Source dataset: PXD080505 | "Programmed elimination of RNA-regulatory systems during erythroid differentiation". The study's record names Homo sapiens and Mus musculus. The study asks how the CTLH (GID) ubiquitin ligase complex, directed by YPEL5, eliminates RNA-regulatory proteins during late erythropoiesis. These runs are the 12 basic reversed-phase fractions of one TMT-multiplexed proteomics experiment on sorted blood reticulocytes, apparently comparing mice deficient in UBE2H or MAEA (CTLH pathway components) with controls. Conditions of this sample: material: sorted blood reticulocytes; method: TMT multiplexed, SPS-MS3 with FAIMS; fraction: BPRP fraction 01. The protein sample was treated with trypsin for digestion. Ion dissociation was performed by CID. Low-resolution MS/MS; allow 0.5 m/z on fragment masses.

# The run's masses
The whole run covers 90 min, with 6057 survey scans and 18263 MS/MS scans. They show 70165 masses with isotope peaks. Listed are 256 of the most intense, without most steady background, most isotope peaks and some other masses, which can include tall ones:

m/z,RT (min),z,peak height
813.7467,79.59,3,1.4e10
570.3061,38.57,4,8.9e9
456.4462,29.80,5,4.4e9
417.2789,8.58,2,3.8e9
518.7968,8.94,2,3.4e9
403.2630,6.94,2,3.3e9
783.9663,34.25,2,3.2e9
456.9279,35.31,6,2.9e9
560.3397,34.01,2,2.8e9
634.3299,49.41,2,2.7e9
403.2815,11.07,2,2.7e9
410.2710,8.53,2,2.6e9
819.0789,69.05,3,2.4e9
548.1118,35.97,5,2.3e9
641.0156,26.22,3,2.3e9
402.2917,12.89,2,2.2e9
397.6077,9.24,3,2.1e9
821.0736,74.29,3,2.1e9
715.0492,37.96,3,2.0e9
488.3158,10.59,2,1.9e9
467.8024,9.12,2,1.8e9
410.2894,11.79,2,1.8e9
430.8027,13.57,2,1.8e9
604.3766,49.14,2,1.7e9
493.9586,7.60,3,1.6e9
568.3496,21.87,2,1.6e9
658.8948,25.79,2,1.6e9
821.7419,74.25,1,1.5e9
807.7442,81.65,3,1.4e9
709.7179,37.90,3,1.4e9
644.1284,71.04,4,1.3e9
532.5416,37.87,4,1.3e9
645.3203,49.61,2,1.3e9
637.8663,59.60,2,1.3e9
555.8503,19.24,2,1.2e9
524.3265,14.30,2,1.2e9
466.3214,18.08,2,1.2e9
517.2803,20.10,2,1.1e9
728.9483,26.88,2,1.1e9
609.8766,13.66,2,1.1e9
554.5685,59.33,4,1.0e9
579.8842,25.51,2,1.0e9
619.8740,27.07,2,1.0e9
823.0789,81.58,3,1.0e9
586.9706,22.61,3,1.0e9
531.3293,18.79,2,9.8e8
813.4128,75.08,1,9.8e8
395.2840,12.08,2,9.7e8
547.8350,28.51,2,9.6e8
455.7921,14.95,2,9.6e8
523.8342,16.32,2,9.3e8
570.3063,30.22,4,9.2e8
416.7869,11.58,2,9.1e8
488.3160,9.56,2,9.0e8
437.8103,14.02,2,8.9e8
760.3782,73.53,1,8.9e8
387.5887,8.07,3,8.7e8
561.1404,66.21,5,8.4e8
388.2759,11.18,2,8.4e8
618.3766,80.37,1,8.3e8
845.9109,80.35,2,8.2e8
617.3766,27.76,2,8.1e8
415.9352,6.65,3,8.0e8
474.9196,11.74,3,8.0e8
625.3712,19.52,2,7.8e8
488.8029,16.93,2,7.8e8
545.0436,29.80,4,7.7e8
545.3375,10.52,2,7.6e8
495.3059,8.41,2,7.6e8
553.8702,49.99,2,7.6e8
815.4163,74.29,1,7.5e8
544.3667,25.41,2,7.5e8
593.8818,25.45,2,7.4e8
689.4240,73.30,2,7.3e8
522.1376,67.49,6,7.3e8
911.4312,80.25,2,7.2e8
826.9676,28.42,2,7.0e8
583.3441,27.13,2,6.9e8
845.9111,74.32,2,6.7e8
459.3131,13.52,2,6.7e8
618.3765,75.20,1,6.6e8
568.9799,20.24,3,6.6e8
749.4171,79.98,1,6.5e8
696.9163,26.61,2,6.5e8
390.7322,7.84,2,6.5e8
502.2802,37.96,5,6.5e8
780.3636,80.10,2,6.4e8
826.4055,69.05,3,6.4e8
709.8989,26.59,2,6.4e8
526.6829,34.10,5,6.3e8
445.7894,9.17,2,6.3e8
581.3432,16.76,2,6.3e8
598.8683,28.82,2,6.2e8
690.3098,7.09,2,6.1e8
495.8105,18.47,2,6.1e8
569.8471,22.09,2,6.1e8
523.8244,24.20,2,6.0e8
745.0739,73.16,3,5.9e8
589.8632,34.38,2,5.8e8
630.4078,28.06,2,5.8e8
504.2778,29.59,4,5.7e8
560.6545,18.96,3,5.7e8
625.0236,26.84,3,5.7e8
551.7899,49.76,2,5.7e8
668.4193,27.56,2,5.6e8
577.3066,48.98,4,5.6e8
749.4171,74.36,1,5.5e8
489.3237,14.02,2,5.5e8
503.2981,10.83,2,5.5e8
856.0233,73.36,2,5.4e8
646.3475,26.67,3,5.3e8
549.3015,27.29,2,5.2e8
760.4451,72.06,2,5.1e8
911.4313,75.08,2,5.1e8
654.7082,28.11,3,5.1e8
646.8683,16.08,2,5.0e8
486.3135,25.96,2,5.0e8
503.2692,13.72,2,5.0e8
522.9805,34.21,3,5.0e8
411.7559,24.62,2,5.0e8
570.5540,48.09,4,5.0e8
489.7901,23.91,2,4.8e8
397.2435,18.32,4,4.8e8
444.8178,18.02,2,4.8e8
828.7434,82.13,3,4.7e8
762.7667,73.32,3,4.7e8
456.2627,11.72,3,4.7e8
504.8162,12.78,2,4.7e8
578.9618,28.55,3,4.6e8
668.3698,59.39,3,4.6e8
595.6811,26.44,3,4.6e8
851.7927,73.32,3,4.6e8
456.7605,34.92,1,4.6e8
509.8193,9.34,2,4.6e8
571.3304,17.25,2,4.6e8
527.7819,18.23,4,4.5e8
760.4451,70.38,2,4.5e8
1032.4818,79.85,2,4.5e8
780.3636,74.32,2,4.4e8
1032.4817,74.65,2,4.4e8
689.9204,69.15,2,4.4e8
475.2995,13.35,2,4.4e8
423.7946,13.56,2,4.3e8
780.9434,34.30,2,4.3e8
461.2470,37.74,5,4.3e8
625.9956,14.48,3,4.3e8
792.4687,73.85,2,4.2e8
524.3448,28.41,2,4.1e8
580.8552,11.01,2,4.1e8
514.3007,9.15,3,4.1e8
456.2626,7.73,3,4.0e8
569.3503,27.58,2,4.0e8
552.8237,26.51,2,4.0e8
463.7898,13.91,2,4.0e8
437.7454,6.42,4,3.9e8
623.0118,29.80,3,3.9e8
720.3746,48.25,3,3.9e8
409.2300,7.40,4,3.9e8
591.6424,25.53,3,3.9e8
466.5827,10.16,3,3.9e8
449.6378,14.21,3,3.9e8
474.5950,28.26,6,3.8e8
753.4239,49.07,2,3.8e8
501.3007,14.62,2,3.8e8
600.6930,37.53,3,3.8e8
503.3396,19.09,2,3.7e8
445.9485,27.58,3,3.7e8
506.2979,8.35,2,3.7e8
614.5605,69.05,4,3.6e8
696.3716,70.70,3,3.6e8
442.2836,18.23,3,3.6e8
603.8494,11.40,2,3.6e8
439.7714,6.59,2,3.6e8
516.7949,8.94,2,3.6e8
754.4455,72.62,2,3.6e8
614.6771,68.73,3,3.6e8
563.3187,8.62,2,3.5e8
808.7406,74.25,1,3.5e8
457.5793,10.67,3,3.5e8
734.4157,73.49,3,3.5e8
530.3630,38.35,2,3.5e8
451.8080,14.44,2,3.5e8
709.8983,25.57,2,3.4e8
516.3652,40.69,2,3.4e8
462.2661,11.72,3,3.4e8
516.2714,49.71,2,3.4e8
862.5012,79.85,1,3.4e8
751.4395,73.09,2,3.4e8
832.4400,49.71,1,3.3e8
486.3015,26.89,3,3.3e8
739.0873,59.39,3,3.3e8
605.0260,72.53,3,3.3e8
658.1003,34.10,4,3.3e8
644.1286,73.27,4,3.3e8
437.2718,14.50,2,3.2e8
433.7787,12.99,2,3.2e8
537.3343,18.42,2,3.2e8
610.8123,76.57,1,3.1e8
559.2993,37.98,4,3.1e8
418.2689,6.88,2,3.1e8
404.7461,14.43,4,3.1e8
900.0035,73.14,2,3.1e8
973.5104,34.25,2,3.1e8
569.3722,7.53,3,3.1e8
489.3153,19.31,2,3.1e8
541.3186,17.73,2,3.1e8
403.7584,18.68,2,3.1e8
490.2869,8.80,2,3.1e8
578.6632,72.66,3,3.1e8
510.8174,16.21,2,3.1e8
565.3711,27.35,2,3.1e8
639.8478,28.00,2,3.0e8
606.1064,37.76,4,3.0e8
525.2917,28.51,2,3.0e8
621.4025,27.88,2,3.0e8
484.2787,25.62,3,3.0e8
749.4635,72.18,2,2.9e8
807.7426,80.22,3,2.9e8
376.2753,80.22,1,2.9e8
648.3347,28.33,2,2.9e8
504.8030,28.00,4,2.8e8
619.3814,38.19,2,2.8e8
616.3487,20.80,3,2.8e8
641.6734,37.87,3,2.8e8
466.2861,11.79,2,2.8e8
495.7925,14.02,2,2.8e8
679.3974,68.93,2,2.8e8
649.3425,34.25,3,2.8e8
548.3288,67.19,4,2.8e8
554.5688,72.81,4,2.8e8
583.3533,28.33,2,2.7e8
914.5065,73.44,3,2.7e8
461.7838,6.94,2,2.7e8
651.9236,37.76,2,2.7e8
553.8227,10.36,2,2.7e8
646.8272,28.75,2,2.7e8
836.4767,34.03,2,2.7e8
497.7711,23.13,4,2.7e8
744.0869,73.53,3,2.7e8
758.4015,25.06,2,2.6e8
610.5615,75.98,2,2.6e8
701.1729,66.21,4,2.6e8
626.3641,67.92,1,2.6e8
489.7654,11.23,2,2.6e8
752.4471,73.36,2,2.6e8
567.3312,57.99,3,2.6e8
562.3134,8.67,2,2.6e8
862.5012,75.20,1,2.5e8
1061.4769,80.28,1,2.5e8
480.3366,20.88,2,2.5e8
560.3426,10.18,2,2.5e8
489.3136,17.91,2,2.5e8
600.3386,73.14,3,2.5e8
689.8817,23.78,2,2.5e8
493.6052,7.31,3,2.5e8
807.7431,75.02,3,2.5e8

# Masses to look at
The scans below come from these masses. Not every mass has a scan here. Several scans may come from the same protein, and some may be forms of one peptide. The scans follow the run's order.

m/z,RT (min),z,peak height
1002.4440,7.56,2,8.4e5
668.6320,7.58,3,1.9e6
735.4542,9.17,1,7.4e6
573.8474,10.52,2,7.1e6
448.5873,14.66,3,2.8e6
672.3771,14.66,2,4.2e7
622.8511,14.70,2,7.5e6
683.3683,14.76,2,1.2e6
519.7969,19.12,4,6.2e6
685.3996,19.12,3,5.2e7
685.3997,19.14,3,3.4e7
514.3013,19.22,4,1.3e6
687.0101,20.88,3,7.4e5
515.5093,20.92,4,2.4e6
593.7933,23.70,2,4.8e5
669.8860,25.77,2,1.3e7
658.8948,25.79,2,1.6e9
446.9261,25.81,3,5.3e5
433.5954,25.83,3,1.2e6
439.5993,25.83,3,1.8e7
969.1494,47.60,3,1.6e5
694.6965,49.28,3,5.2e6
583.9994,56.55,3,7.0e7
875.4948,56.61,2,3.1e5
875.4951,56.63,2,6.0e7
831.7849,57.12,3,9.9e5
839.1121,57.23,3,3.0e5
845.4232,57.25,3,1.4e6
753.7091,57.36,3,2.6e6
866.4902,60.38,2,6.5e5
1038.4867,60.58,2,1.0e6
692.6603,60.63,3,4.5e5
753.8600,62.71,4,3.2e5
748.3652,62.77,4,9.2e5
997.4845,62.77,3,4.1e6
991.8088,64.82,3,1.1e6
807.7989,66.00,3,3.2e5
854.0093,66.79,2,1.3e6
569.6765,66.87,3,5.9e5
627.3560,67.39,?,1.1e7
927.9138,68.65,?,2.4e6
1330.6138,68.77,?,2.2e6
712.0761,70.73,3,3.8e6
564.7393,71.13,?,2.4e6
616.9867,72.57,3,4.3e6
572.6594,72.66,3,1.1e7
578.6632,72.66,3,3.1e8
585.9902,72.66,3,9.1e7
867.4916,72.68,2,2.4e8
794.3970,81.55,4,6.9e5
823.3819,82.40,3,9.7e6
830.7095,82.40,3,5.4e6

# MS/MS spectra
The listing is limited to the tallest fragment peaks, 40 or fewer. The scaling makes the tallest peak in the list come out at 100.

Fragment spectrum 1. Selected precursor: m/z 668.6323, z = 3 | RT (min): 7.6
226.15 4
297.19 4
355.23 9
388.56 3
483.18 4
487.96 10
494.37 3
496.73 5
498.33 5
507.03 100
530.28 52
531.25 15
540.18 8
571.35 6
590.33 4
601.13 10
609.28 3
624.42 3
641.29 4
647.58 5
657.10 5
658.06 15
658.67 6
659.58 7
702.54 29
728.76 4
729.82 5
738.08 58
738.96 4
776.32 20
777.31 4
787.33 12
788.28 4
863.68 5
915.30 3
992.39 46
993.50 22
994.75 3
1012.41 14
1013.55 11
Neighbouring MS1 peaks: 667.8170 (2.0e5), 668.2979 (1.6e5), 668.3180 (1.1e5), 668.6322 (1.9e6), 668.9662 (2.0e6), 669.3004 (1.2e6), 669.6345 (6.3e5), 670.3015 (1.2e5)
Possible identities:
* [+229.1629]-EAC[+57.0215]GESEPQEGAPEER	secure, 99%
Assignments:
- 530.28: y4
- 601.13: y5
- 658.06: y6
- 787.33: y7
- 1012.41: y9
- 507.03: y9^2
- 571.35: y10^2
- 590.33: b3
- 776.32: b5
- 992.39: b7
- 609.28: b9^2
- 702.54: b11^2
- 738.08: b12^2
- 641.29: y6-NH3
- 728.76: b12-H2O^2
- 531.25: y4 iso1
- 788.28: y7 iso1
- 993.50: b7 iso1
- 1013.55: y9 iso1

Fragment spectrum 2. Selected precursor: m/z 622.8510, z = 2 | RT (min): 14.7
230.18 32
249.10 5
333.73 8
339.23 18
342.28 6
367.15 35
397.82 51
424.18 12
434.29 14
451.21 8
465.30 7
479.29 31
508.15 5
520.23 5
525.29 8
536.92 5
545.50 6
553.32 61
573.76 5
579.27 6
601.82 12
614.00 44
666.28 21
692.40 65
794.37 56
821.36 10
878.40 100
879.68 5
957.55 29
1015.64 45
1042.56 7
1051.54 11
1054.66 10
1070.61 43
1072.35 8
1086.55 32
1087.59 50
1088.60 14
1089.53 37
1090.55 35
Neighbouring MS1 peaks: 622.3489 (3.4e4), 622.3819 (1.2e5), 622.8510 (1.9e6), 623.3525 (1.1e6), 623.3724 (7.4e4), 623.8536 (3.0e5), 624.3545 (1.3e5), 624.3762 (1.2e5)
Possible identities:
* [+229.1629]-HGELQYLR	secure, 99%
Assignments:
- 451.21: y3
- 579.27: y4
- 692.40: y5
- 821.36: y6
- 878.40: y7
- 367.15: b1
- 424.18: b2
- 553.32: b3
- 666.28: b4
- 333.73: b4^2
- 794.37: b5
- 397.82: b5^2
- 957.55: b6
- 479.29: b6^2
- 1070.61: b7
- 339.23: a1
- 525.29: a3
- 1042.56: a7
- 614.00: parent-H2O^2

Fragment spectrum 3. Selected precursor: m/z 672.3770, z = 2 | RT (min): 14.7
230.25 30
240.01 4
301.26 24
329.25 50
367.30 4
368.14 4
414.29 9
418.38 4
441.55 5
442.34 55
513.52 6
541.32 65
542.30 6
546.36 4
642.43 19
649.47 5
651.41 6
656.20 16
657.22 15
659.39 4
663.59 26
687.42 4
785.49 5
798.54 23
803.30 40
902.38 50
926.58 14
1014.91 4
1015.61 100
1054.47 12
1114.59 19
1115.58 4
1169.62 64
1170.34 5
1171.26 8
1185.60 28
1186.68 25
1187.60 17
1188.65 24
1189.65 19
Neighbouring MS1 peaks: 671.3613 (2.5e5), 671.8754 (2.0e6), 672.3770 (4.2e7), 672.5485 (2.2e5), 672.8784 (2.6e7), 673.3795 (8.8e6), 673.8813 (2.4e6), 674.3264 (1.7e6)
Possible identities:
* [+229.1629]-VLVEQQQDR	secure, 99%
Assignments:
- 418.38: y3
- 546.36: y4
- 803.30: y6
- 902.38: y7
- 1015.61: y8
- 329.25: b1
- 442.34: b2
- 541.32: b3
- 798.54: b5
- 926.58: b6
- 1054.47: b7
- 1169.62: b8
- 785.49: y6-H2O
- 301.26: a1
- 414.29: a2
- 513.52: a3
- 642.43: a4
- 663.59: parent-H2O^2
- 542.30: b3 iso1

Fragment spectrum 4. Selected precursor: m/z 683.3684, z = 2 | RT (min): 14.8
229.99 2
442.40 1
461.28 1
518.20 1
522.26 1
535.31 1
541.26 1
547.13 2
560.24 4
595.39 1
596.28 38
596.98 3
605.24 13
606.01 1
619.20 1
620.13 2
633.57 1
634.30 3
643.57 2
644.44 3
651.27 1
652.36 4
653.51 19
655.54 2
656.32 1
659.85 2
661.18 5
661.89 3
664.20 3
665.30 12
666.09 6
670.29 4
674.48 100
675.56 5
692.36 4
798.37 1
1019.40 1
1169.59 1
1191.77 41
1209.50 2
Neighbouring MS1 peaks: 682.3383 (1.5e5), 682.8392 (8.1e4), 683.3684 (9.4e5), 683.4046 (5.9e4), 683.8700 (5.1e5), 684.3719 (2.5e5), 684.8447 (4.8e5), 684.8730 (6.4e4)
Possible identities:
* [+229.1629]-VLVEQQQDR plus a sodium ion in place of a proton (+21.982 Da), site not determined	favoured, 80%
Assignments:
- 692.36: b4
- 1191.77: b8

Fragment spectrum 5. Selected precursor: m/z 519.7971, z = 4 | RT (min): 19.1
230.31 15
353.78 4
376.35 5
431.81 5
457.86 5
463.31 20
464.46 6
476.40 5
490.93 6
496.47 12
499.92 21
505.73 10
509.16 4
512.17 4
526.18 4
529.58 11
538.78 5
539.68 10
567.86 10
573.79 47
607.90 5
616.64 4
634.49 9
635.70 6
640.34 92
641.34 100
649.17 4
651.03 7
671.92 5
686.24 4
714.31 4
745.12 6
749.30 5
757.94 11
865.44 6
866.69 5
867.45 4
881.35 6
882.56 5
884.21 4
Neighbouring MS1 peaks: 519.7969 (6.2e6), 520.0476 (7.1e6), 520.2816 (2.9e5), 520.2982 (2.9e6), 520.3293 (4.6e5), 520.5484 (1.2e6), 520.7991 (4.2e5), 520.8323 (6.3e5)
Possible identities: no reliable match

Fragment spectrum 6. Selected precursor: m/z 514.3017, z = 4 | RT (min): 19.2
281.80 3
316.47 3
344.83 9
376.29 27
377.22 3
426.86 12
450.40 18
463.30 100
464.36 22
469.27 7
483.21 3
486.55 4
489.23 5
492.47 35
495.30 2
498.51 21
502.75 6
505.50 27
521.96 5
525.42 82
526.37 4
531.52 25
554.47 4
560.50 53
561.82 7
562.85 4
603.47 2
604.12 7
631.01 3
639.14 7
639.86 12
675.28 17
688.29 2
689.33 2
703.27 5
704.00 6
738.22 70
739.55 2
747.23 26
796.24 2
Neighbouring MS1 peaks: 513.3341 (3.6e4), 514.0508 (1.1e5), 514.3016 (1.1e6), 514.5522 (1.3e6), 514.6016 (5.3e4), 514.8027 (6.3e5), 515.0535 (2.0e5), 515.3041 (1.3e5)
Possible identities:
* [+229.1629]-K[+229.1629]FQSEQAAGSVSK[+229.1629]	secure, 99%
Assignments:
- 376.29: y1
- 463.30: y2
- 604.12: b6^2
- 639.86: b7^2
- 675.28: b8^2
- 747.23: b10^2
- 377.22: y1 iso1
- 464.36: y2 iso1

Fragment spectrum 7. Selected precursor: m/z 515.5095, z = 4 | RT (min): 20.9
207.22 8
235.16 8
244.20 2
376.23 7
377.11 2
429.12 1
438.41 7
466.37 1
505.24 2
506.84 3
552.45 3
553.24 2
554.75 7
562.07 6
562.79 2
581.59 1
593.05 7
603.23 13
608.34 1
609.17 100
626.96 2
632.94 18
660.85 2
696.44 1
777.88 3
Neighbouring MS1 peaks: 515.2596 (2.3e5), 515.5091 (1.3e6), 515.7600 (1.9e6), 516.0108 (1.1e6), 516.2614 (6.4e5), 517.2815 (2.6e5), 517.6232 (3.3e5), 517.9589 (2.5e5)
Possible identities:
* [+229.1629]-YAYDSAFHPDTGEK[+229.1629]	probable, 90%
Assignments:
- 376.23: y1
- 438.41: y6^2
- 506.84: y7^2
- 593.05: b8^2
- 777.88: b12^2
- 609.17: b3-H2O
- 377.11: y1 iso1

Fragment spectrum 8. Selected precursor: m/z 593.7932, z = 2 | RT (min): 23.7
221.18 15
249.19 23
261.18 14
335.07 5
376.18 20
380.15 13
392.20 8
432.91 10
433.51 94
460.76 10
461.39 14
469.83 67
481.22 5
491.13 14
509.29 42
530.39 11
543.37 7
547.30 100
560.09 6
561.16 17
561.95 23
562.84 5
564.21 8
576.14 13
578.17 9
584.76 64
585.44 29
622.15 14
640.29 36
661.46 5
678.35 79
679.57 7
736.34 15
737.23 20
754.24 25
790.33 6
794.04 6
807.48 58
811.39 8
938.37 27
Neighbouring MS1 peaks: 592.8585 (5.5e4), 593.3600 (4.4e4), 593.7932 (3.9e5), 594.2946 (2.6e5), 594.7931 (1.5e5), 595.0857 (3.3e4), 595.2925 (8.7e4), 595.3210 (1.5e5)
Possible identities:
* TFMEMNGK[+229.1629]	secure, 99%
Assignments:
- 376.18: y1
- 433.51: y2
- 547.30: y3
- 678.35: y4
- 807.48: y5
- 938.37: y6
- 469.83: y6^2
- 543.37: y7^2
- 249.19: b2
- 380.15: b3
- 509.29: b4
- 640.29: b5
- 754.24: b6
- 811.39: b7
- 530.39: y3-NH3
- 661.46: y4-NH3
- 790.33: y5-NH3
- 460.76: y6-H2O^2
- 491.13: b4-H2O
- 622.15: b5-H2O
- 736.34: b6-H2O
- 737.23: b6-NH3
- 221.18: a2
- 481.22: a4
- 584.76: parent-H2O^2

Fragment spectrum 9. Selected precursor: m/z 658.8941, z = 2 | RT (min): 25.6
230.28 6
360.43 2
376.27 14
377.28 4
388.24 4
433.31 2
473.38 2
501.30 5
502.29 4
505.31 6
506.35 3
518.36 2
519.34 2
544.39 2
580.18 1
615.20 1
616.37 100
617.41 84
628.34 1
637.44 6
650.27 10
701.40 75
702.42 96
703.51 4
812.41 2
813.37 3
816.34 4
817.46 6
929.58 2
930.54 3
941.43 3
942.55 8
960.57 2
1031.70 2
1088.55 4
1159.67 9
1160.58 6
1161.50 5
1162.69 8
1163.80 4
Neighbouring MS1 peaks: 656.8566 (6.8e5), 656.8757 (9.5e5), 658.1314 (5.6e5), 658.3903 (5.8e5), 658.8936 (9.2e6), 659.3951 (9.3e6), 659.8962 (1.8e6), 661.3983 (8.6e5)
Possible identities:
* [+229.1629]-GTLDPVEK[+229.1629]	secure, 98%
Assignments:
- 376.27: y1
- 505.31: y2
- 701.40: y4
- 816.34: y5
- 929.58: y6
- 388.24: b2
- 501.30: b3
- 616.37: b4
- 812.41: b6
- 941.43: b7
- 473.38: a3
- 377.28: y1 iso1

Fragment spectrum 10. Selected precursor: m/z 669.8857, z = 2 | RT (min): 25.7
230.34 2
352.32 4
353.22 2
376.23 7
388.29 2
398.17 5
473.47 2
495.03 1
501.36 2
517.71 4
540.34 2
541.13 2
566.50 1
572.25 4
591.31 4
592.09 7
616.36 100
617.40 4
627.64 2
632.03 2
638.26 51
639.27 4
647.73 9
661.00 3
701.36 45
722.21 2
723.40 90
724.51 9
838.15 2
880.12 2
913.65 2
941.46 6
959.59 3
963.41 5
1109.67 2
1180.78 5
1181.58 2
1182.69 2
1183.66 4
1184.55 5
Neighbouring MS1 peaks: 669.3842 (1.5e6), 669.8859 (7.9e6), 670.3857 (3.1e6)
Relative to scan 9, the neutral mass is about 21.98 Da heavier. Recurring here: that scan's b2, b4 and y1. Shifted by that mass: that scan's b7 to 963.41, y4 to 723.40.
Possible identities:
* [+229.1629]-GTLDPVEK[+229.1629], carrying a sodium ion in place of a proton (+21.982 Da) at an undetermined site	probable, 90%
Assignments:
- 376.23: y1
- 723.40: y4
- 388.29: b2
- 616.36: b4
- 963.41: b7
- 517.71: y7-H2O^2
- 661.00: parent-H2O^2
- 617.40: b4 iso1
- 724.51: y4 iso1

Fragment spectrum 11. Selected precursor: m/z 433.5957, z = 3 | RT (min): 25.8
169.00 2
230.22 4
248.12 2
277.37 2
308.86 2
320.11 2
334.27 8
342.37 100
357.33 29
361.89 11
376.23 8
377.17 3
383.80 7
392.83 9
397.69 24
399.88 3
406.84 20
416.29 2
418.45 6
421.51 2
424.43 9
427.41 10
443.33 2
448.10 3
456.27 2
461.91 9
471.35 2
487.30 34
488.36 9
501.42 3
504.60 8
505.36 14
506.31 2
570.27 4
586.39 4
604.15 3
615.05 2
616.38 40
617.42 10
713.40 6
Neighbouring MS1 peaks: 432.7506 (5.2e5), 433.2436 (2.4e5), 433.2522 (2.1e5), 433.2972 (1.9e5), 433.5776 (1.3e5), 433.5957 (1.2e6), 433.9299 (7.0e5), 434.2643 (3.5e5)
Against scan 9, the neutral mass is about 18.01 Da lighter. Recurring here: that scan's b3, b4 and y1. Moved by the same mass: that scan's y2 to 487.30.
Possible identities:
* [+229.1629]-GTLDPVE[-18.0106]K[+229.1629]	favoured, 65%
Assignments:
- 376.23: y1
- 487.30: y2
- 586.39: y3
- 342.37: y4^2
- 399.88: y5^2
- 501.42: b3
- 616.38: b4
- 713.40: b5
- 357.33: b5^2
- 406.84: b6^2
- 397.69: b6-H2O^2
- 377.17: y1 iso1
- 488.36: y2 iso1
- 617.42: b4 iso1

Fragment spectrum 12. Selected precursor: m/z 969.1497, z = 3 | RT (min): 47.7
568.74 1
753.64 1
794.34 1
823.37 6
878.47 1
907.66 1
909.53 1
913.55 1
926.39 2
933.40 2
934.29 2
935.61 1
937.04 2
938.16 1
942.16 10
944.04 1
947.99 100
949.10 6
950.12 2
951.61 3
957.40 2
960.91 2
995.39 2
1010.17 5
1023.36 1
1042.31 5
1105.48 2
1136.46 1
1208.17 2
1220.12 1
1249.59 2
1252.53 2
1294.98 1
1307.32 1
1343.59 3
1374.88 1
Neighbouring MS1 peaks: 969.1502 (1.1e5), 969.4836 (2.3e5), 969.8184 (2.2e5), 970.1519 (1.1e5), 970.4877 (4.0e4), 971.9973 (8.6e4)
Possible identities:
* [+229.1629]-SSSC[+57.0215]GDAELLGQATLPVGSPSRPM[+15.9949]SR	probable, 90%
Assignments:
- 942.16: y18^2
- 1042.31: y20^2
- 1208.17: y23^2
- 823.37: b6
- 995.39: a8

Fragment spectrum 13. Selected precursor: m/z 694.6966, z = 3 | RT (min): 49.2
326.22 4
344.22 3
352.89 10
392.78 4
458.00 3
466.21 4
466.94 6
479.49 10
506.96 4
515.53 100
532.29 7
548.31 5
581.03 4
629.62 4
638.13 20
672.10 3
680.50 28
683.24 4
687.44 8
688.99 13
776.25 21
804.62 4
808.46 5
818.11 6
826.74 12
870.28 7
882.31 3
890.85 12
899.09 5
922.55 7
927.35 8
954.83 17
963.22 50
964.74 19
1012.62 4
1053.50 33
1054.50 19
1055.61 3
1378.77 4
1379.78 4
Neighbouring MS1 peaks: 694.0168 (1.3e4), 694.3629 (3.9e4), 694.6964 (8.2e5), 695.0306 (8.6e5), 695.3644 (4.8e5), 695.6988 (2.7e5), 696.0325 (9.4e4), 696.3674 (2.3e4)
Possible identities:
* [+229.1629]-NGFRPLDMNLYTQQR	secure, 99%
Assignments:
- 532.29: y4
- 808.46: y6
- 922.55: y7
- 1053.50: y8
- 1378.77: y11
- 344.22: b1
- 548.31: b3
- 352.89: b4^2
- 458.00: b6^2
- 515.53: b7^2
- 581.03: b8^2
- 638.13: b9^2
- 776.25: b11^2
- 826.74: b12^2
- 890.85: b13^2
- 954.83: b14^2
- 687.44: b4-NH3
- 1012.62: b7-NH3
- 688.99: parent-H2O^3
- 1054.50: y8 iso1
- 1379.78: y11 iso1

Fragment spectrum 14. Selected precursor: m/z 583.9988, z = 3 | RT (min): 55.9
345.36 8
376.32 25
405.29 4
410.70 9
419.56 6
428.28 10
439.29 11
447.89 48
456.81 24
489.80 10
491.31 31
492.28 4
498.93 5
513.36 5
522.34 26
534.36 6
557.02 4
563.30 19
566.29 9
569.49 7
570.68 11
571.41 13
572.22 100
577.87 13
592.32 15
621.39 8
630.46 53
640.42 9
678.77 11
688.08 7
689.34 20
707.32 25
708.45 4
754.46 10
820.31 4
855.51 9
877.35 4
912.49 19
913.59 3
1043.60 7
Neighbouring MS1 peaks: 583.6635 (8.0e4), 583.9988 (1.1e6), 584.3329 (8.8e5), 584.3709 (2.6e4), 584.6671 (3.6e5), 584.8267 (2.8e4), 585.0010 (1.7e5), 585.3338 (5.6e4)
Possible identities:
* [+229.1629]-ILIANTGMDTDK[+229.1629]	secure, 99%
Assignments:
- 376.32: y1
- 491.31: y2
- 592.32: y3
- 707.32: y4
- 498.93: y7^2
- 569.49: b3
- 640.42: b4
- 754.46: b5
- 855.51: b6
- 912.49: b7
- 456.81: b7^2
- 1043.60: b8
- 522.34: b8^2
- 630.46: b10^2
- 688.08: b11^2
- 689.34: y4-H2O
- 820.31: y5-H2O
- 877.35: y6-H2O
- 489.80: y7-H2O^2
- 513.36: b8-H2O^2
- 570.68: b9-H2O^2
- 621.39: b10-H2O^2
- 678.77: b11-H2O^2
- 428.28: a2 or b6^2
- 439.29: y6-H2O^2 or b2-NH3
- 447.89: b7-H2O^2 or y6^2
- 492.28: y2 iso1
- 708.45: y4 iso1
- 913.59: b7 iso1

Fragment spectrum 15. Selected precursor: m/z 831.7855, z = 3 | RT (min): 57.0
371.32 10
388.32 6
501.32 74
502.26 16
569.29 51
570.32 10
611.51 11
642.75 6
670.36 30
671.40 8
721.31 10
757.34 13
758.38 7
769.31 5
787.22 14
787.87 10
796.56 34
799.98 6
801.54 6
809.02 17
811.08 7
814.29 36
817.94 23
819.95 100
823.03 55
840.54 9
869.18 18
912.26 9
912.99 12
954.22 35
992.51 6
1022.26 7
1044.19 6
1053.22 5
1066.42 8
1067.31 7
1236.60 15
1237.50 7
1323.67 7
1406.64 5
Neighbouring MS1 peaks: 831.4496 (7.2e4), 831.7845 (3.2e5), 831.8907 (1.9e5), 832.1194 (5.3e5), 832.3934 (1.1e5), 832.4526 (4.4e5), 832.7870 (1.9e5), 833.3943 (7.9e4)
Possible identities:
* [+229.1629]-SALPPPSLQTSEELGSTPTPVR	probable, 90%
Assignments:
- 371.32: y3
- 569.29: y5
- 670.36: y6
- 757.34: y7
- 814.29: y8
- 388.32: b2
- 501.32: b3
- 992.51: b8
- 611.51: b10^2
- 840.54: b14^2
- 869.18: b15^2
- 912.26: b16^2
- 954.22: b17-H2O^2
- 1053.22: b19-H2O^2
- 502.26: b3 iso1
- 570.32: y5 iso1
- 671.40: y6 iso1
- 758.38: y7 iso1

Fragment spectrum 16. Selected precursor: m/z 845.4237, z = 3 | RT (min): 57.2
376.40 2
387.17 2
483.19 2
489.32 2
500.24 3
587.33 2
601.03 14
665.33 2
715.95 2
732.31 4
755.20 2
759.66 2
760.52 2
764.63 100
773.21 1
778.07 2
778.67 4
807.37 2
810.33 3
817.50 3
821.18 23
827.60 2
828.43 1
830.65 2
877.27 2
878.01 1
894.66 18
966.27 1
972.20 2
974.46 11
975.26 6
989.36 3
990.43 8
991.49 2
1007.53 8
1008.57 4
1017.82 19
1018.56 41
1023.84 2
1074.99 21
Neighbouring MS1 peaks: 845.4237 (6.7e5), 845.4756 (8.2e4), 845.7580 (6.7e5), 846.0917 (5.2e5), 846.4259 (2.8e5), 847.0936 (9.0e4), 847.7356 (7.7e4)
Possible identities:
* NSGQISC[+57.0215]FLPTEGPEYGHALK[+229.1629]	secure, 99%
Assignments:
- 376.40: y1
- 601.03: y9^2
- 665.33: y10^2
- 764.63: y12^2
- 821.18: y13^2
- 894.66: y14^2
- 974.46: y15^2
- 1017.82: y16^2
- 1074.99: y17^2
- 778.67: y19^3
- 387.17: b4
- 500.24: b5
- 1007.53: b9
- 483.19: b5-NH3
- 990.43: b9-NH3
- 991.49: b9-NH3 iso1
- 1008.57: b9 iso1

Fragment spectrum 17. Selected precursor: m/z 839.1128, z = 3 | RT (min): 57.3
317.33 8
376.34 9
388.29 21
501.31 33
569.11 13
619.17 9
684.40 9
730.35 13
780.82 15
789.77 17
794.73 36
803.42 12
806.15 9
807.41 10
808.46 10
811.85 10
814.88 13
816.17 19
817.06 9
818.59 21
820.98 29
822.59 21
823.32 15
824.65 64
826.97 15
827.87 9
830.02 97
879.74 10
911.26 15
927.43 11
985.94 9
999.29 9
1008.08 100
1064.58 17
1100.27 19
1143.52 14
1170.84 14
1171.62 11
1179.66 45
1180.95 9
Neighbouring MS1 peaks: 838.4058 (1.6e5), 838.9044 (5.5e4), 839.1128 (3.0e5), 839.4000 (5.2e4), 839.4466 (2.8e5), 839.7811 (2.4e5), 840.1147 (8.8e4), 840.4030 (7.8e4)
Possible identities:
* [+229.1629]-SALPPPSLQTSEELGSTPTPVR with a sodium ion in place of a proton (+21.982 Da) (unlocalised)	uncertain, 40%
Assignments:
- 569.11: y5
- 927.43: y9
- 911.26: y17^2
- 1008.08: y19^2
- 1064.58: y20^2
- 1100.27: y21^2
- 317.33: b1
- 388.29: b2
- 501.31: b3
- 730.35: b12^2
- 794.73: b13^2

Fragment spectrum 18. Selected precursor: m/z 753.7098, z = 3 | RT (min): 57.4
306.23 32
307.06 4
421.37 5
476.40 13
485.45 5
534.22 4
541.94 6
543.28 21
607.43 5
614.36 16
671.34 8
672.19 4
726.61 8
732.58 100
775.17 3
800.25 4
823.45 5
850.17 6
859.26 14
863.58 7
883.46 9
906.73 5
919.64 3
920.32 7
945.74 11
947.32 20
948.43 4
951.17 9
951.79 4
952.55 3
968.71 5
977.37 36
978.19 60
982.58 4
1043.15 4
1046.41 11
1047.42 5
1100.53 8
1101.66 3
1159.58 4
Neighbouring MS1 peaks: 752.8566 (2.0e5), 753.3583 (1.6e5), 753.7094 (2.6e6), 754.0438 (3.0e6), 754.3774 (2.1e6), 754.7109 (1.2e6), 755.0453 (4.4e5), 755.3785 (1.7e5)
Possible identities:
* [+229.1629]-VVDAPGGGSMLVM[+15.9949]EHLDMR	secure, 99%
Assignments:
- 306.23: y2
- 534.22: y4
- 671.34: y5
- 800.25: y6
- 947.32: y7
- 1046.41: y8
- 1159.58: y9
- 823.45: y15^2
- 859.26: y16^2
- 543.28: b3
- 614.36: b4
- 485.45: b9^2
- 1100.53: b10
- 607.43: b11^2
- 863.58: b15^2
- 977.37: b17^2
- 1043.15: b18^2
- 476.40: b9-H2O^2
- 541.94: b10-H2O^2
- 672.19: y5 iso1
- 948.43: y7 iso1
- 1047.42: y8 iso1
- 1101.66: b10 iso1

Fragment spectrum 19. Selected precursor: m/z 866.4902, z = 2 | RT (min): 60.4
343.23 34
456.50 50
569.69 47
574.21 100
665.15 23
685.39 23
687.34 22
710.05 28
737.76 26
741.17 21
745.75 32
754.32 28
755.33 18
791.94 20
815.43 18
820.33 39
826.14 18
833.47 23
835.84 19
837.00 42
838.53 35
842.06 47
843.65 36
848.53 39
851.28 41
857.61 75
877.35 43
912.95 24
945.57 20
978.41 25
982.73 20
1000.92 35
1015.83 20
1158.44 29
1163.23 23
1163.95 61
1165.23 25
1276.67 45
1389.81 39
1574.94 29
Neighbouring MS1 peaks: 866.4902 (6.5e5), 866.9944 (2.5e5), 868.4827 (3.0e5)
Possible identities:
* [+229.1629]-ILIANTGMDT[-18.0106]DK[+229.1629]	uncertain, 55%
* [+229.1629]-ILIANTGMDTD[-18.0106]K[+229.1629]	outside chance, 35%
The doubt is over which residue is modified.
Assignments for the leading candidate:
- 574.21: y3
- 820.33: y5
- 877.35: y6
- 978.41: y7
- 1163.23: y9
- 1276.67: y10
- 1389.81: y11
- 343.23: b1
- 456.50: b2
- 754.32: b5
- 1158.44: b9
- 838.53: b6-NH3
- 857.61: parent-H2O^2

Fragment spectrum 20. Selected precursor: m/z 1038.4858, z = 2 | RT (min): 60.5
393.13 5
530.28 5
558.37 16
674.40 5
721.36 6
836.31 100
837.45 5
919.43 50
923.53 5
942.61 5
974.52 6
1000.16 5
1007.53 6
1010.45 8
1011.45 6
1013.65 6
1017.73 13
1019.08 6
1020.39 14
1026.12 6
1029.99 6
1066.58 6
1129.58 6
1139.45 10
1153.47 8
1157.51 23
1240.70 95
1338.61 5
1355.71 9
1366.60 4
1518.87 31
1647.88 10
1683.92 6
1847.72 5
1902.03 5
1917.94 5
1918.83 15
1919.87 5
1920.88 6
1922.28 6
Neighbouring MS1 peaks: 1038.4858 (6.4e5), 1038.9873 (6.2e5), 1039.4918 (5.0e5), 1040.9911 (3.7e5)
Possible identities:
* [+229.1629]-AQEYDSSFPNWEFAR	secure, 99%
Assignments:
- 393.13: y3
- 919.43: y7
- 1066.58: y8
- 1153.47: y9
- 1240.70: y10
- 1355.71: y11
- 1518.87: y12
- 1647.88: y13
- 558.37: b3
- 721.36: b4
- 836.31: b5
- 923.53: b6
- 1010.45: b7
- 1157.51: b8
- 1683.92: b12
- 1902.03: b14
- 1338.61: y11-NH3
- 1139.45: b8-H2O
- 530.28: a3
- 1129.58: a8
- 837.45: b5 iso1

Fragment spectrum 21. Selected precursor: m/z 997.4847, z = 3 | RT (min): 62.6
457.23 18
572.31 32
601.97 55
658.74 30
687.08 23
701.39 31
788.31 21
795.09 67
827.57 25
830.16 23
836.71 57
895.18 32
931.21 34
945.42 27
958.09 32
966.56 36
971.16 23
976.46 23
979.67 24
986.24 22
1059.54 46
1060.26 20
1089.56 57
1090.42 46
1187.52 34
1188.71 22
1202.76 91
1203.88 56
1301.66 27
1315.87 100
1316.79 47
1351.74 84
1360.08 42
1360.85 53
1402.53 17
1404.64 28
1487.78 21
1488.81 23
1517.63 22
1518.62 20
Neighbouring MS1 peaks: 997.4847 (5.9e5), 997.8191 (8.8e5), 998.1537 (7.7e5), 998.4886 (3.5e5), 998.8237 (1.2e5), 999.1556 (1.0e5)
Possible identities:
* [+229.1629]-LTLSGSDSVILGDTTNGANDEEDGQPR	secure, 99%
Assignments:
- 457.23: y4
- 572.31: y5
- 701.39: y6
- 945.42: y8
- 1059.54: y9
- 1187.52: y11
- 1301.66: y12
- 1402.53: y13
- 895.18: y17^2
- 1089.56: b9
- 1202.76: b10
- 1315.87: b11
- 687.08: b12^2
- 1487.78: b13
- 795.09: b14^2
- 931.21: b17^2
- 966.56: b18^2
- 1360.08: b25^2
- 836.71: b15-H2O^2
- 1090.42: b9 iso1
- 1188.71: y11 iso1
- 1203.88: b10 iso1
- 1316.79: b11 iso1
- 1488.81: b13 iso1

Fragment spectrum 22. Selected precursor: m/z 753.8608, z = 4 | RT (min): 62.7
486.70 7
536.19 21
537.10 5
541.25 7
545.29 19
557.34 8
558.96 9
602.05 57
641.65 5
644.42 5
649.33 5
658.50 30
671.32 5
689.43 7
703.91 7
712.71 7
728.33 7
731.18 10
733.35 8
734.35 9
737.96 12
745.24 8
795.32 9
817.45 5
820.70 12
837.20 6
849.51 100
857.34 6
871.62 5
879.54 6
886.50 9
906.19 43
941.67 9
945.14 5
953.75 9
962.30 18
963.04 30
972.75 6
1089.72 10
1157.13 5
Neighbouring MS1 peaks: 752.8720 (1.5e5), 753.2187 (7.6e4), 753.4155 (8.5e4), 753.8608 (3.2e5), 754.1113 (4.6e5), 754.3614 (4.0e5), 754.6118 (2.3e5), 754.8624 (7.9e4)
Possible identities:
* [+229.1629]-LTLSGSDSVILGDTTNGANDEEDGQPR, carrying a sodium ion in place of a proton (+21.982 Da) at an undetermined site	uncertain, 40%
* [+229.1629]-SEQDQAENEGEDSAVLM[+15.9949]ERLC[+57.0215]K[+229.1629]	outside chance, 5%
Different peptides fit this precursor.
Assignments for the leading candidate:
- 541.25: y9^2
- 712.71: y13^2
- 820.70: y15^2
- 849.51: y16^2
- 906.19: y17^2
- 962.30: y18^2
- 557.34: b3
- 644.42: b4
- 1089.72: b9
- 545.29: b9^2
- 602.05: b10^2
- 658.50: b11^2
- 795.32: b14^2
- 703.91: y13-H2O^2

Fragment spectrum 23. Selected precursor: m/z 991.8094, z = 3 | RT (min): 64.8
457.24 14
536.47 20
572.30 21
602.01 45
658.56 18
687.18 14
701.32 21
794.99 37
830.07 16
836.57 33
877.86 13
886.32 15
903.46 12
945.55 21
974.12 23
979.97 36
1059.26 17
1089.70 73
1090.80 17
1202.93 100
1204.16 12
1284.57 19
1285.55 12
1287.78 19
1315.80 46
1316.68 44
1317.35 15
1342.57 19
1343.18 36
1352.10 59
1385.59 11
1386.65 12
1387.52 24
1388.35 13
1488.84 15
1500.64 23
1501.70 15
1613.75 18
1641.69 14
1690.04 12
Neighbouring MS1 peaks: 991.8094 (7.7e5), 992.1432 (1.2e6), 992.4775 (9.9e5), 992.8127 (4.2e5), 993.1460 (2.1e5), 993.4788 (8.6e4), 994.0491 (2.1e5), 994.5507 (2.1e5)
Possible identities:
* [+229.1629]-LTLSGSDSVILGDTTN[-17.0265]GANDEEDGQPR	outside chance, 30%
* [+229.1629]-LTLSGSDSVILGDTTNGAN[-17.0265]DEEDGQPR	outside chance, 5%
The doubt is over which residue is modified.
Assignments for the leading candidate:
- 457.24: y4
- 572.30: y5
- 701.32: y6
- 945.55: y8
- 1059.26: y9
- 1284.57: y12
- 1385.59: y13
- 830.07: y16^2
- 886.32: y17^2
- 903.46: b7
- 1089.70: b9
- 1202.93: b10
- 602.01: b10^2
- 1315.80: b11
- 658.56: b11^2
- 687.18: b12^2
- 794.99: b14^2
- 1690.04: b15
- 1352.10: b25^2
- 1641.69: y16-NH3
- 836.57: b15-H2O^2
- 1342.57: b25-H2O^2
- 1287.78: b24^2 or a11
- 1090.80: b9 iso1
- 1285.55: y12 iso1
- 1316.68: b11 iso1

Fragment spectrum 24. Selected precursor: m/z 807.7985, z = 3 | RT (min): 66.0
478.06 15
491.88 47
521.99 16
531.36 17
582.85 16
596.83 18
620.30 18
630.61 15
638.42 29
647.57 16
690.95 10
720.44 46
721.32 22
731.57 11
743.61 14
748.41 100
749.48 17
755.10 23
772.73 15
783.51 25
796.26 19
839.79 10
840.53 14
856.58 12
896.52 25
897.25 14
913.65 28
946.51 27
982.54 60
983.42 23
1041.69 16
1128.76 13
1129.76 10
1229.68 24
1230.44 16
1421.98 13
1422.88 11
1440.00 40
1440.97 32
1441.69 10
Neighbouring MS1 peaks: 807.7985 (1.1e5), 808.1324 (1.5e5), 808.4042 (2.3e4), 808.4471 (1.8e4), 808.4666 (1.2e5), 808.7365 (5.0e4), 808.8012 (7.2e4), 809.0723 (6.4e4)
Possible identities:
* [+229.1629]-QYVQPHPLTSQGLLVSAVVR	secure, 99%
Assignments:
- 531.36: y5
- 743.61: y7
- 856.58: y8
- 913.65: y9
- 1041.69: y10
- 1128.76: y11
- 1229.68: y12
- 1440.00: y14
- 720.44: y14^2
- 620.30: b3
- 748.41: b4
- 982.54: b6
- 491.88: b6^2
- 596.83: b8^2
- 647.57: b9^2
- 690.95: b10^2
- 755.10: b11^2
- 783.51: b12^2
- 946.51: b15^2
- 896.52: b14^2 or y9-NH3
- 749.48: b4 iso1
- 983.42: b6 iso1
- 1129.76: y11 iso1
- 1440.97: y14 iso1

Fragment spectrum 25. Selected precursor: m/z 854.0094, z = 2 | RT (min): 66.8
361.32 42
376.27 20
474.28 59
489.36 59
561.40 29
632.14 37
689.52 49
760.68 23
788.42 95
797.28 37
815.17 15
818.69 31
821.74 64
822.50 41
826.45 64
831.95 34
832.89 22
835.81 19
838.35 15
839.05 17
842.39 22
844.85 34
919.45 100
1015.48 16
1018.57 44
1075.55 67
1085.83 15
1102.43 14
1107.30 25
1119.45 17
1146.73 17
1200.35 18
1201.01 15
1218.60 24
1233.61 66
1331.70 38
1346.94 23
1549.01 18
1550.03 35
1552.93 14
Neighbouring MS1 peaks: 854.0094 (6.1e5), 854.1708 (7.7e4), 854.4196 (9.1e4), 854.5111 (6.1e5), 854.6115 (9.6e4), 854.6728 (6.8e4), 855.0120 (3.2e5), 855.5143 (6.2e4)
Possible identities:
* [+229.1629]-MLSAGVTETVLK[+229.1629]	secure, 99%
Assignments:
- 376.27: y1
- 489.36: y2
- 689.52: y4
- 818.69: y5
- 919.45: y6
- 1018.57: y7
- 1075.55: y8
- 1146.73: y9
- 1233.61: y10
- 1346.94: y11
- 361.32: b1
- 474.28: b2
- 561.40: b3
- 632.14: b4
- 788.42: b6
- 1119.45: b9
- 1218.60: b10
- 1331.70: b11
- 844.85: parent-H2O^2

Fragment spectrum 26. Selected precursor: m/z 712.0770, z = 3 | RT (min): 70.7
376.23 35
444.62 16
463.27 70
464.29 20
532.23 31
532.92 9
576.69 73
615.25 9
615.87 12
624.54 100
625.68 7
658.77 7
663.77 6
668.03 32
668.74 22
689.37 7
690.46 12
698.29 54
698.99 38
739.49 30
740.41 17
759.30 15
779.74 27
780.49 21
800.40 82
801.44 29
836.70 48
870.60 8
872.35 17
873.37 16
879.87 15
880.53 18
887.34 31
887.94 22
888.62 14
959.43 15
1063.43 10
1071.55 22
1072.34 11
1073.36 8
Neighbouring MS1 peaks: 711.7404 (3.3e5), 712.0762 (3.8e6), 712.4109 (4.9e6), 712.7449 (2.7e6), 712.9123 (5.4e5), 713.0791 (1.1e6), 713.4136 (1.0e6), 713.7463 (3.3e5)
Possible identities:
* [+229.1629]-ADLTGISPSPNLYLSK[+229.1629]	probable, 90%
Assignments:
- 376.23: y1
- 463.27: y2
- 739.49: y4
- 1063.43: y7
- 532.23: y7^2
- 624.54: y9^2
- 668.03: y10^2
- 800.40: b6
- 887.34: b7
- 1071.55: b9
- 698.29: b12^2
- 779.74: b13^2
- 836.70: b14^2
- 879.87: b15^2
- 658.77: y10-H2O^2
- 689.37: b12-H2O^2
- 464.29: y2 iso1
- 740.41: y4 iso1
- 801.44: b6 iso1

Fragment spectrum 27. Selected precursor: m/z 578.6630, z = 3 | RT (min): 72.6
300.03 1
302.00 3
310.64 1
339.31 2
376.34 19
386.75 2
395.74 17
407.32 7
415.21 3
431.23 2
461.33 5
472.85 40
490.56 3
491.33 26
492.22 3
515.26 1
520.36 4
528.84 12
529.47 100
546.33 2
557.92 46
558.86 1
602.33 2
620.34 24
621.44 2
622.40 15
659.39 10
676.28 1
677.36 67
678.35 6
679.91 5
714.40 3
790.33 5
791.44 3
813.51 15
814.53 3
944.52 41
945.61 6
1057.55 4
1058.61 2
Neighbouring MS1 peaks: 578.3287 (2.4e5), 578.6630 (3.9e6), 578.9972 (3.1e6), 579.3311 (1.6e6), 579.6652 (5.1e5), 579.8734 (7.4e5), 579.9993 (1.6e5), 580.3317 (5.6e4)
Possible identities:
* [+229.1629]-LIEEVMIGEDK[+229.1629]	secure, 99%
Assignments:
- 376.34: y1
- 491.33: y2
- 620.34: y3
- 677.36: y4
- 339.31: y4^2
- 790.33: y5
- 395.74: y5^2
- 461.33: y6^2
- 714.40: b4
- 813.51: b5
- 407.32: b5^2
- 944.52: b6
- 472.85: b6^2
- 1057.55: b7
- 529.47: b7^2
- 557.92: b8^2
- 622.40: b9^2
- 679.91: b10^2
- 659.39: y4-H2O
- 386.75: y5-H2O^2
- 520.36: b7-H2O^2
- 492.22: y2 iso1
- 621.44: y3 iso1
- 678.35: y4 iso1
- 791.44: y5 iso1
- 814.53: b5 iso1
- 945.61: b6 iso1
- 1058.61: b7 iso1

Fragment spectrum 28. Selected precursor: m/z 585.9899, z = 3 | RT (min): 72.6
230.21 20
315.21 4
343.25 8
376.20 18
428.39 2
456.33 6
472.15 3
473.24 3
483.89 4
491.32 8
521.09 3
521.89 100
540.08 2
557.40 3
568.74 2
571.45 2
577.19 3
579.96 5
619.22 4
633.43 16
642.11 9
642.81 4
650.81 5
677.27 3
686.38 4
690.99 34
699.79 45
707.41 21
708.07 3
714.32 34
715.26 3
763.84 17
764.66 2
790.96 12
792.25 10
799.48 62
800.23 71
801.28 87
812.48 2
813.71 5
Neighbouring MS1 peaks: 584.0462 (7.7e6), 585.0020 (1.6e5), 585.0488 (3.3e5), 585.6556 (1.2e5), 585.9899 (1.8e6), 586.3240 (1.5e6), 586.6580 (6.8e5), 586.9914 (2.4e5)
Against scan 27, the neutral mass is about 21.98 Da heavier. Shared peaks include that scan's b4, y1 and y2. Moved by the same mass, divided by the ion's charge: scan 27's b9^2 to 633.43, b10^2 to 690.99, y5 to 812.48, y6^2 to 472.15.
Possible identities:
* [+229.1629]-LIEEVMIGEDK[+229.1629], carrying a sodium ion in place of a proton (+21.982 Da) at an undetermined site	probable, 90%
Assignments:
- 376.20: y1
- 491.32: y2
- 812.48: y5
- 472.15: y6^2
- 521.89: y7^2
- 650.81: y9^2
- 707.41: y10^2
- 343.25: b1
- 456.33: b2
- 714.32: b4
- 633.43: b9^2
- 690.99: b10^2
- 315.21: a1
- 428.39: a2
- 557.40: a3
- 642.11: y3 or y9-H2O^2
- 715.26: b4 iso1

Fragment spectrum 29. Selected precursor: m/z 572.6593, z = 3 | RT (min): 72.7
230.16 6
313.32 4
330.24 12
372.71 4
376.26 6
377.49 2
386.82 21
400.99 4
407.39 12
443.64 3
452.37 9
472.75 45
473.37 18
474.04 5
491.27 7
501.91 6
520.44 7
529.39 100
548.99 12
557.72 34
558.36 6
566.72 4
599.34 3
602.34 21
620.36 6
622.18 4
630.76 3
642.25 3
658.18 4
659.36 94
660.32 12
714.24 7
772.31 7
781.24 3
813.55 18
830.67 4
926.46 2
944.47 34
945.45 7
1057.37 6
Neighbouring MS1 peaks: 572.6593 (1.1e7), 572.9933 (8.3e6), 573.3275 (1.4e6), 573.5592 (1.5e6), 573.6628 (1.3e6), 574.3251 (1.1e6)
Against scan 27, the neutral mass is about 18.01 Da lighter. Recurring here: scan 27's b4, b5, b5^2, b6, b6^2, b7^2, b8^2 and y1. Moved by the same mass, divided by the ion's charge: that scan's y2 to 473.37, y3 to 602.34, y4 to 659.36, y4^2 to 330.24, y5 to 772.31.
Possible identities:
* [+229.1629]-LIEEVMIGED[-18.0106]K[+229.1629]	favoured, 65%
* [+229.1629]-LIEEVMIGE[-18.0106]DK[+229.1629]	outside chance, 20%
The doubt is over which residue is modified.
Assignments for the leading candidate:
- 376.26: y1
- 473.37: y2
- 602.34: y3
- 659.36: y4
- 330.24: y4^2
- 772.31: y5
- 386.82: y5^2
- 452.37: y6^2
- 501.91: y7^2
- 630.76: y9^2
- 714.24: b4
- 813.55: b5
- 407.39: b5^2
- 944.47: b6
- 472.75: b6^2
- 529.39: b7^2
- 557.72: b8^2
- 642.25: y4-NH3
- 926.46: b6-H2O
- 520.44: b7-H2O^2
- 548.99: b8-H2O^2
- 660.32: y4 iso1
- 945.45: b6 iso1

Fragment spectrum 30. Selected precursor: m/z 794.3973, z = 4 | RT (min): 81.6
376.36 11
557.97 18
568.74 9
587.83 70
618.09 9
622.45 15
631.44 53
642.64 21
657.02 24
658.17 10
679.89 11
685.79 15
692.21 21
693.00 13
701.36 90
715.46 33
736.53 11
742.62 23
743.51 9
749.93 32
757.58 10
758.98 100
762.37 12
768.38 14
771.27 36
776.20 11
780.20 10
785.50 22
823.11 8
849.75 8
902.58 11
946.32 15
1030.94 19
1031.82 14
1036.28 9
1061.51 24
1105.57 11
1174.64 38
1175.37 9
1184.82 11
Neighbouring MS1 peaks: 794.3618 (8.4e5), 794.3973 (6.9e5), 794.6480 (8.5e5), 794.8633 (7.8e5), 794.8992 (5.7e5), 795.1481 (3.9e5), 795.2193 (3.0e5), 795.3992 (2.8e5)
Possible identities:
* [+229.1629]-ENYPC[+57.0215]LVDAEGDVISFPPITNSEK[+229.1629] with a sodium ion in place of a proton (+21.982 Da); the site is not settled	uncertain, 40%
Assignments:
- 376.36: y1
- 642.64: y9^2
- 742.62: y11^2
- 849.75: y13^2
- 1105.57: b7
- 946.32: b15^2
- 715.46: b4-H2O

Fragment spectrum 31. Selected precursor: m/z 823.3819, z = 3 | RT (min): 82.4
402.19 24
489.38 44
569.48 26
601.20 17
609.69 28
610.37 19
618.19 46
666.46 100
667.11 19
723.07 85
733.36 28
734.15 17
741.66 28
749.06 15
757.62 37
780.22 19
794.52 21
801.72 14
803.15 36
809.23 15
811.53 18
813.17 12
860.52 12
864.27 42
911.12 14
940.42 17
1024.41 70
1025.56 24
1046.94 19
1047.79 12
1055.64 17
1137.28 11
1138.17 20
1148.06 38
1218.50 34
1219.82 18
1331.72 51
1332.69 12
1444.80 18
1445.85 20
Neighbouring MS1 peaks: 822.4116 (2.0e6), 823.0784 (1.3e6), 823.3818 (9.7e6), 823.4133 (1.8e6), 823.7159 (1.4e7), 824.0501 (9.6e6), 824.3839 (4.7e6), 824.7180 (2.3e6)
Possible identities:
* [+229.1629]-EDFATFDYILC[+57.0215]MDESNLR	secure, 99%
Assignments:
- 402.19: y3
- 489.38: y4
- 618.19: y5
- 733.36: y6
- 864.27: y7
- 1024.41: y8
- 1137.28: y9
- 569.48: y9^2
- 940.42: b6
- 1218.50: b8
- 1331.72: b9
- 666.46: b9^2
- 1444.80: b10
- 723.07: b10^2
- 803.15: b11^2
- 601.20: y5-NH3
- 1055.64: y17^2 or b7
- 1025.56: y8 iso1
- 1332.69: b9 iso1
- 1445.85: b10 iso1

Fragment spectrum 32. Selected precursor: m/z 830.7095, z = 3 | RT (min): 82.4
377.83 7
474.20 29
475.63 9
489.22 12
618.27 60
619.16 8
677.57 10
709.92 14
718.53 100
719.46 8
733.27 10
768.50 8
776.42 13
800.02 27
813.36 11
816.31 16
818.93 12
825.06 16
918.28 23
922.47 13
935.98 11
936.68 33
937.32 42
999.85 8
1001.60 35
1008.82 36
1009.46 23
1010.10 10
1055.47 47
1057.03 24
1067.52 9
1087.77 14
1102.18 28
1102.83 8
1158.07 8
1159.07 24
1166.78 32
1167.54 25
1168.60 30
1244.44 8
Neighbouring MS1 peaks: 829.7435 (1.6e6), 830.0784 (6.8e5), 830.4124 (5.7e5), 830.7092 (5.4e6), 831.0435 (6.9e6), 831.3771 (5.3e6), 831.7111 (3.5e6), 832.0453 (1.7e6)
Possible identities:
* [+229.1629]-EDFATFDYILC[+57.0215]MDESNLR plus a sodium ion in place of a proton (+21.982 Da), site not determined	uncertain, 40%
Assignments:
- 489.22: y4
- 618.27: y5
- 718.53: y11^2
- 1008.82: y16^2
- 474.20: b2
- 1055.47: b7
- 937.32: b13^2
- 1001.60: b14^2
- 1102.18: b16^2
- 999.85: y16-H2O^2
- 922.47: b6-H2O
- 825.06: parent-H2O^3
- 619.16: y5 iso1

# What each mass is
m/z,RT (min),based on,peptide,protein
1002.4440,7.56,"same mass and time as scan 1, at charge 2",[+229.1629]-EAC[+57.0215]GESEPQEGAPEER,Dop1b
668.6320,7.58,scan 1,[+229.1629]-EAC[+57.0215]GESEPQEGAPEER,Dop1b
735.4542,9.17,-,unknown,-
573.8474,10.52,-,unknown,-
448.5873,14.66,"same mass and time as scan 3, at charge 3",[+229.1629]-VLVEQQQDR,Ddi2
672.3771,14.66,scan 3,[+229.1629]-VLVEQQQDR,Ddi2
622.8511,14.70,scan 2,[+229.1629]-HGELQYLR,Tyms
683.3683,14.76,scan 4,"[+229.1629]-VLVEQQQDR and a sodium ion in place of a proton (+21.982 Da), position not fixed by the fragments (uncertain)","Ddi2, if the peptide is right"
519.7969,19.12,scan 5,unknown,-
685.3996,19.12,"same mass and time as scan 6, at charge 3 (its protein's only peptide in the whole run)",[+229.1629]-K[+229.1629]FQSEQAAGSVSK[+229.1629],Fis1 (rests on one peptide)
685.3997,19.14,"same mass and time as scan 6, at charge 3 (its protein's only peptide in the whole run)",[+229.1629]-K[+229.1629]FQSEQAAGSVSK[+229.1629],Fis1 (rests on one peptide)
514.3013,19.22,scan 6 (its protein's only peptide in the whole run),[+229.1629]-K[+229.1629]FQSEQAAGSVSK[+229.1629],Fis1 (rests on one peptide)
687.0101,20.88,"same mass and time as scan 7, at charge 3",[+229.1629]-YAYDSAFHPDTGEK[+229.1629],Sfxn1
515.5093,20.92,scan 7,[+229.1629]-YAYDSAFHPDTGEK[+229.1629],Sfxn1
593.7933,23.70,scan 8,TFMEMNGK[+229.1629],Ppp2r5b
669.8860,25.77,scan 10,[+229.1629]-GTLDPVEK[+229.1629] with a sodium ion in place of a proton (+21.982 Da) (unlocalised),Hspa8
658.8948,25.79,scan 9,[+229.1629]-GTLDPVEK[+229.1629],Hspa8
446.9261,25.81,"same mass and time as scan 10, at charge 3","[+229.1629]-GTLDPVEK[+229.1629] and a sodium ion in place of a proton (+21.982 Da), position not fixed by the fragments",Hspa8
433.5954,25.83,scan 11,[+229.1629]-GTLDPVE[-18.0106]K[+229.1629] (uncertain),"Hspa8, if the peptide is right"
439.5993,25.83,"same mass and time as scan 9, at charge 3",[+229.1629]-GTLDPVEK[+229.1629],Hspa8
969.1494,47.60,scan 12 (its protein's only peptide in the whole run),[+229.1629]-SSSC[+57.0215]GDAELLGQATLPVGSPSRPM[+15.9949]SR,C2cd2l (rests on one peptide)
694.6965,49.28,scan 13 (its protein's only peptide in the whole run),[+229.1629]-NGFRPLDMNLYTQQR,Larp4b (rests on one peptide)
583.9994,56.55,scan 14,[+229.1629]-ILIANTGMDTDK[+229.1629],Cct2
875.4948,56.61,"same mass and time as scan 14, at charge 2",[+229.1629]-ILIANTGMDTDK[+229.1629],Cct2
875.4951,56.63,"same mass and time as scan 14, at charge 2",[+229.1629]-ILIANTGMDTDK[+229.1629],Cct2
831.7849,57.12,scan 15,[+229.1629]-SALPPPSLQTSEELGSTPTPVR,Hbs1l
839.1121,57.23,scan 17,"[+229.1629]-SALPPPSLQTSEELGSTPTPVR plus a sodium ion in place of a proton (+21.982 Da), site not determined (only a guess)","Hbs1l, if the peptide is right"
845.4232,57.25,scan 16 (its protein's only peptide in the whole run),NSGQISC[+57.0215]FLPTEGPEYGHALK[+229.1629],Ascc3 (rests on one peptide)
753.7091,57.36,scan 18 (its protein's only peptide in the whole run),[+229.1629]-VVDAPGGGSMLVM[+15.9949]EHLDMR,Fn3krp (rests on one peptide)
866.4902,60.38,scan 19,[+229.1629]-ILIANTGMDT[-18.0106]DK[+229.1629] (site uncertain),Cct2
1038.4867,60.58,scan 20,[+229.1629]-AQEYDSSFPNWEFAR,Kif2c
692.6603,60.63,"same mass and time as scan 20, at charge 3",[+229.1629]-AQEYDSSFPNWEFAR,Kif2c
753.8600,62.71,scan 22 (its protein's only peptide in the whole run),"[+229.1629]-LTLSGSDSVILGDTTNGANDEEDGQPR plus a sodium ion in place of a proton (+21.982 Da), site not determined (only a guess)","Serinc3, if the peptide is right (rests on one peptide)"
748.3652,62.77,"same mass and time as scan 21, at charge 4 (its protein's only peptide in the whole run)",[+229.1629]-LTLSGSDSVILGDTTNGANDEEDGQPR,Serinc3 (rests on one peptide)
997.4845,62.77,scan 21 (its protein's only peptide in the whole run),[+229.1629]-LTLSGSDSVILGDTTNGANDEEDGQPR,Serinc3 (rests on one peptide)
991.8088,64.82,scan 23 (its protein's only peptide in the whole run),[+229.1629]-LTLSGSDSVILGDTTN[-17.0265]GANDEEDGQPR (only a guess),"Serinc3, if the peptide is right (rests on one peptide)"
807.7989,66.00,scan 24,[+229.1629]-QYVQPHPLTSQGLLVSAVVR,Dop1b
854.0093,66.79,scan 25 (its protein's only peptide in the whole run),[+229.1629]-MLSAGVTETVLK[+229.1629],Rap1gds1 (rests on one peptide)
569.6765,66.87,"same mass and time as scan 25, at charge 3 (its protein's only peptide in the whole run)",[+229.1629]-MLSAGVTETVLK[+229.1629],Rap1gds1 (rests on one peptide)
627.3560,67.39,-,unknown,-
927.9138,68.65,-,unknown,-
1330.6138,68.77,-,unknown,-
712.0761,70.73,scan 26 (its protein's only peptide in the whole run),[+229.1629]-ADLTGISPSPNLYLSK[+229.1629],SERPINB12 (rests on one peptide)
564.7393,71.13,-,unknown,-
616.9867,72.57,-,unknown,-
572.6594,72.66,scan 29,[+229.1629]-LIEEVMIGED[-18.0106]K[+229.1629] (site uncertain),Cct2
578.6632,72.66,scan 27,[+229.1629]-LIEEVMIGEDK[+229.1629],Cct2
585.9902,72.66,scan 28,"[+229.1629]-LIEEVMIGEDK[+229.1629] plus a sodium ion in place of a proton (+21.982 Da), site not determined",Cct2
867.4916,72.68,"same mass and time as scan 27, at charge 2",[+229.1629]-LIEEVMIGEDK[+229.1629],Cct2
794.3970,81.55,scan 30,"[+229.1629]-ENYPC[+57.0215]LVDAEGDVISFPPITNSEK[+229.1629] plus a sodium ion in place of a proton (+21.982 Da), site not determined (only a guess)","Lrrc47, if the peptide is right"
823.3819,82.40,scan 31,[+229.1629]-EDFATFDYILC[+57.0215]MDESNLR,Acp1
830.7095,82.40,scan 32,"[+229.1629]-EDFATFDYILC[+57.0215]MDESNLR plus a sodium ion in place of a proton (+21.982 Da), site not determined (only a guess)","Acp1, if the peptide is right"

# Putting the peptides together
- Scans 1 and 24: 2 peptides of Protein DOP1B (Dop1b, Q3UHQ6). These scans cover residues 1036-1051 and 1485-1504 of its 2295 residues.
- Scans 14, 19, 27, 28 and 29: 2 peptides of T-complex protein 1 subunit beta (Cct2, P80314). These scans cover residues 237-248 and 348-358 of its 535 residues.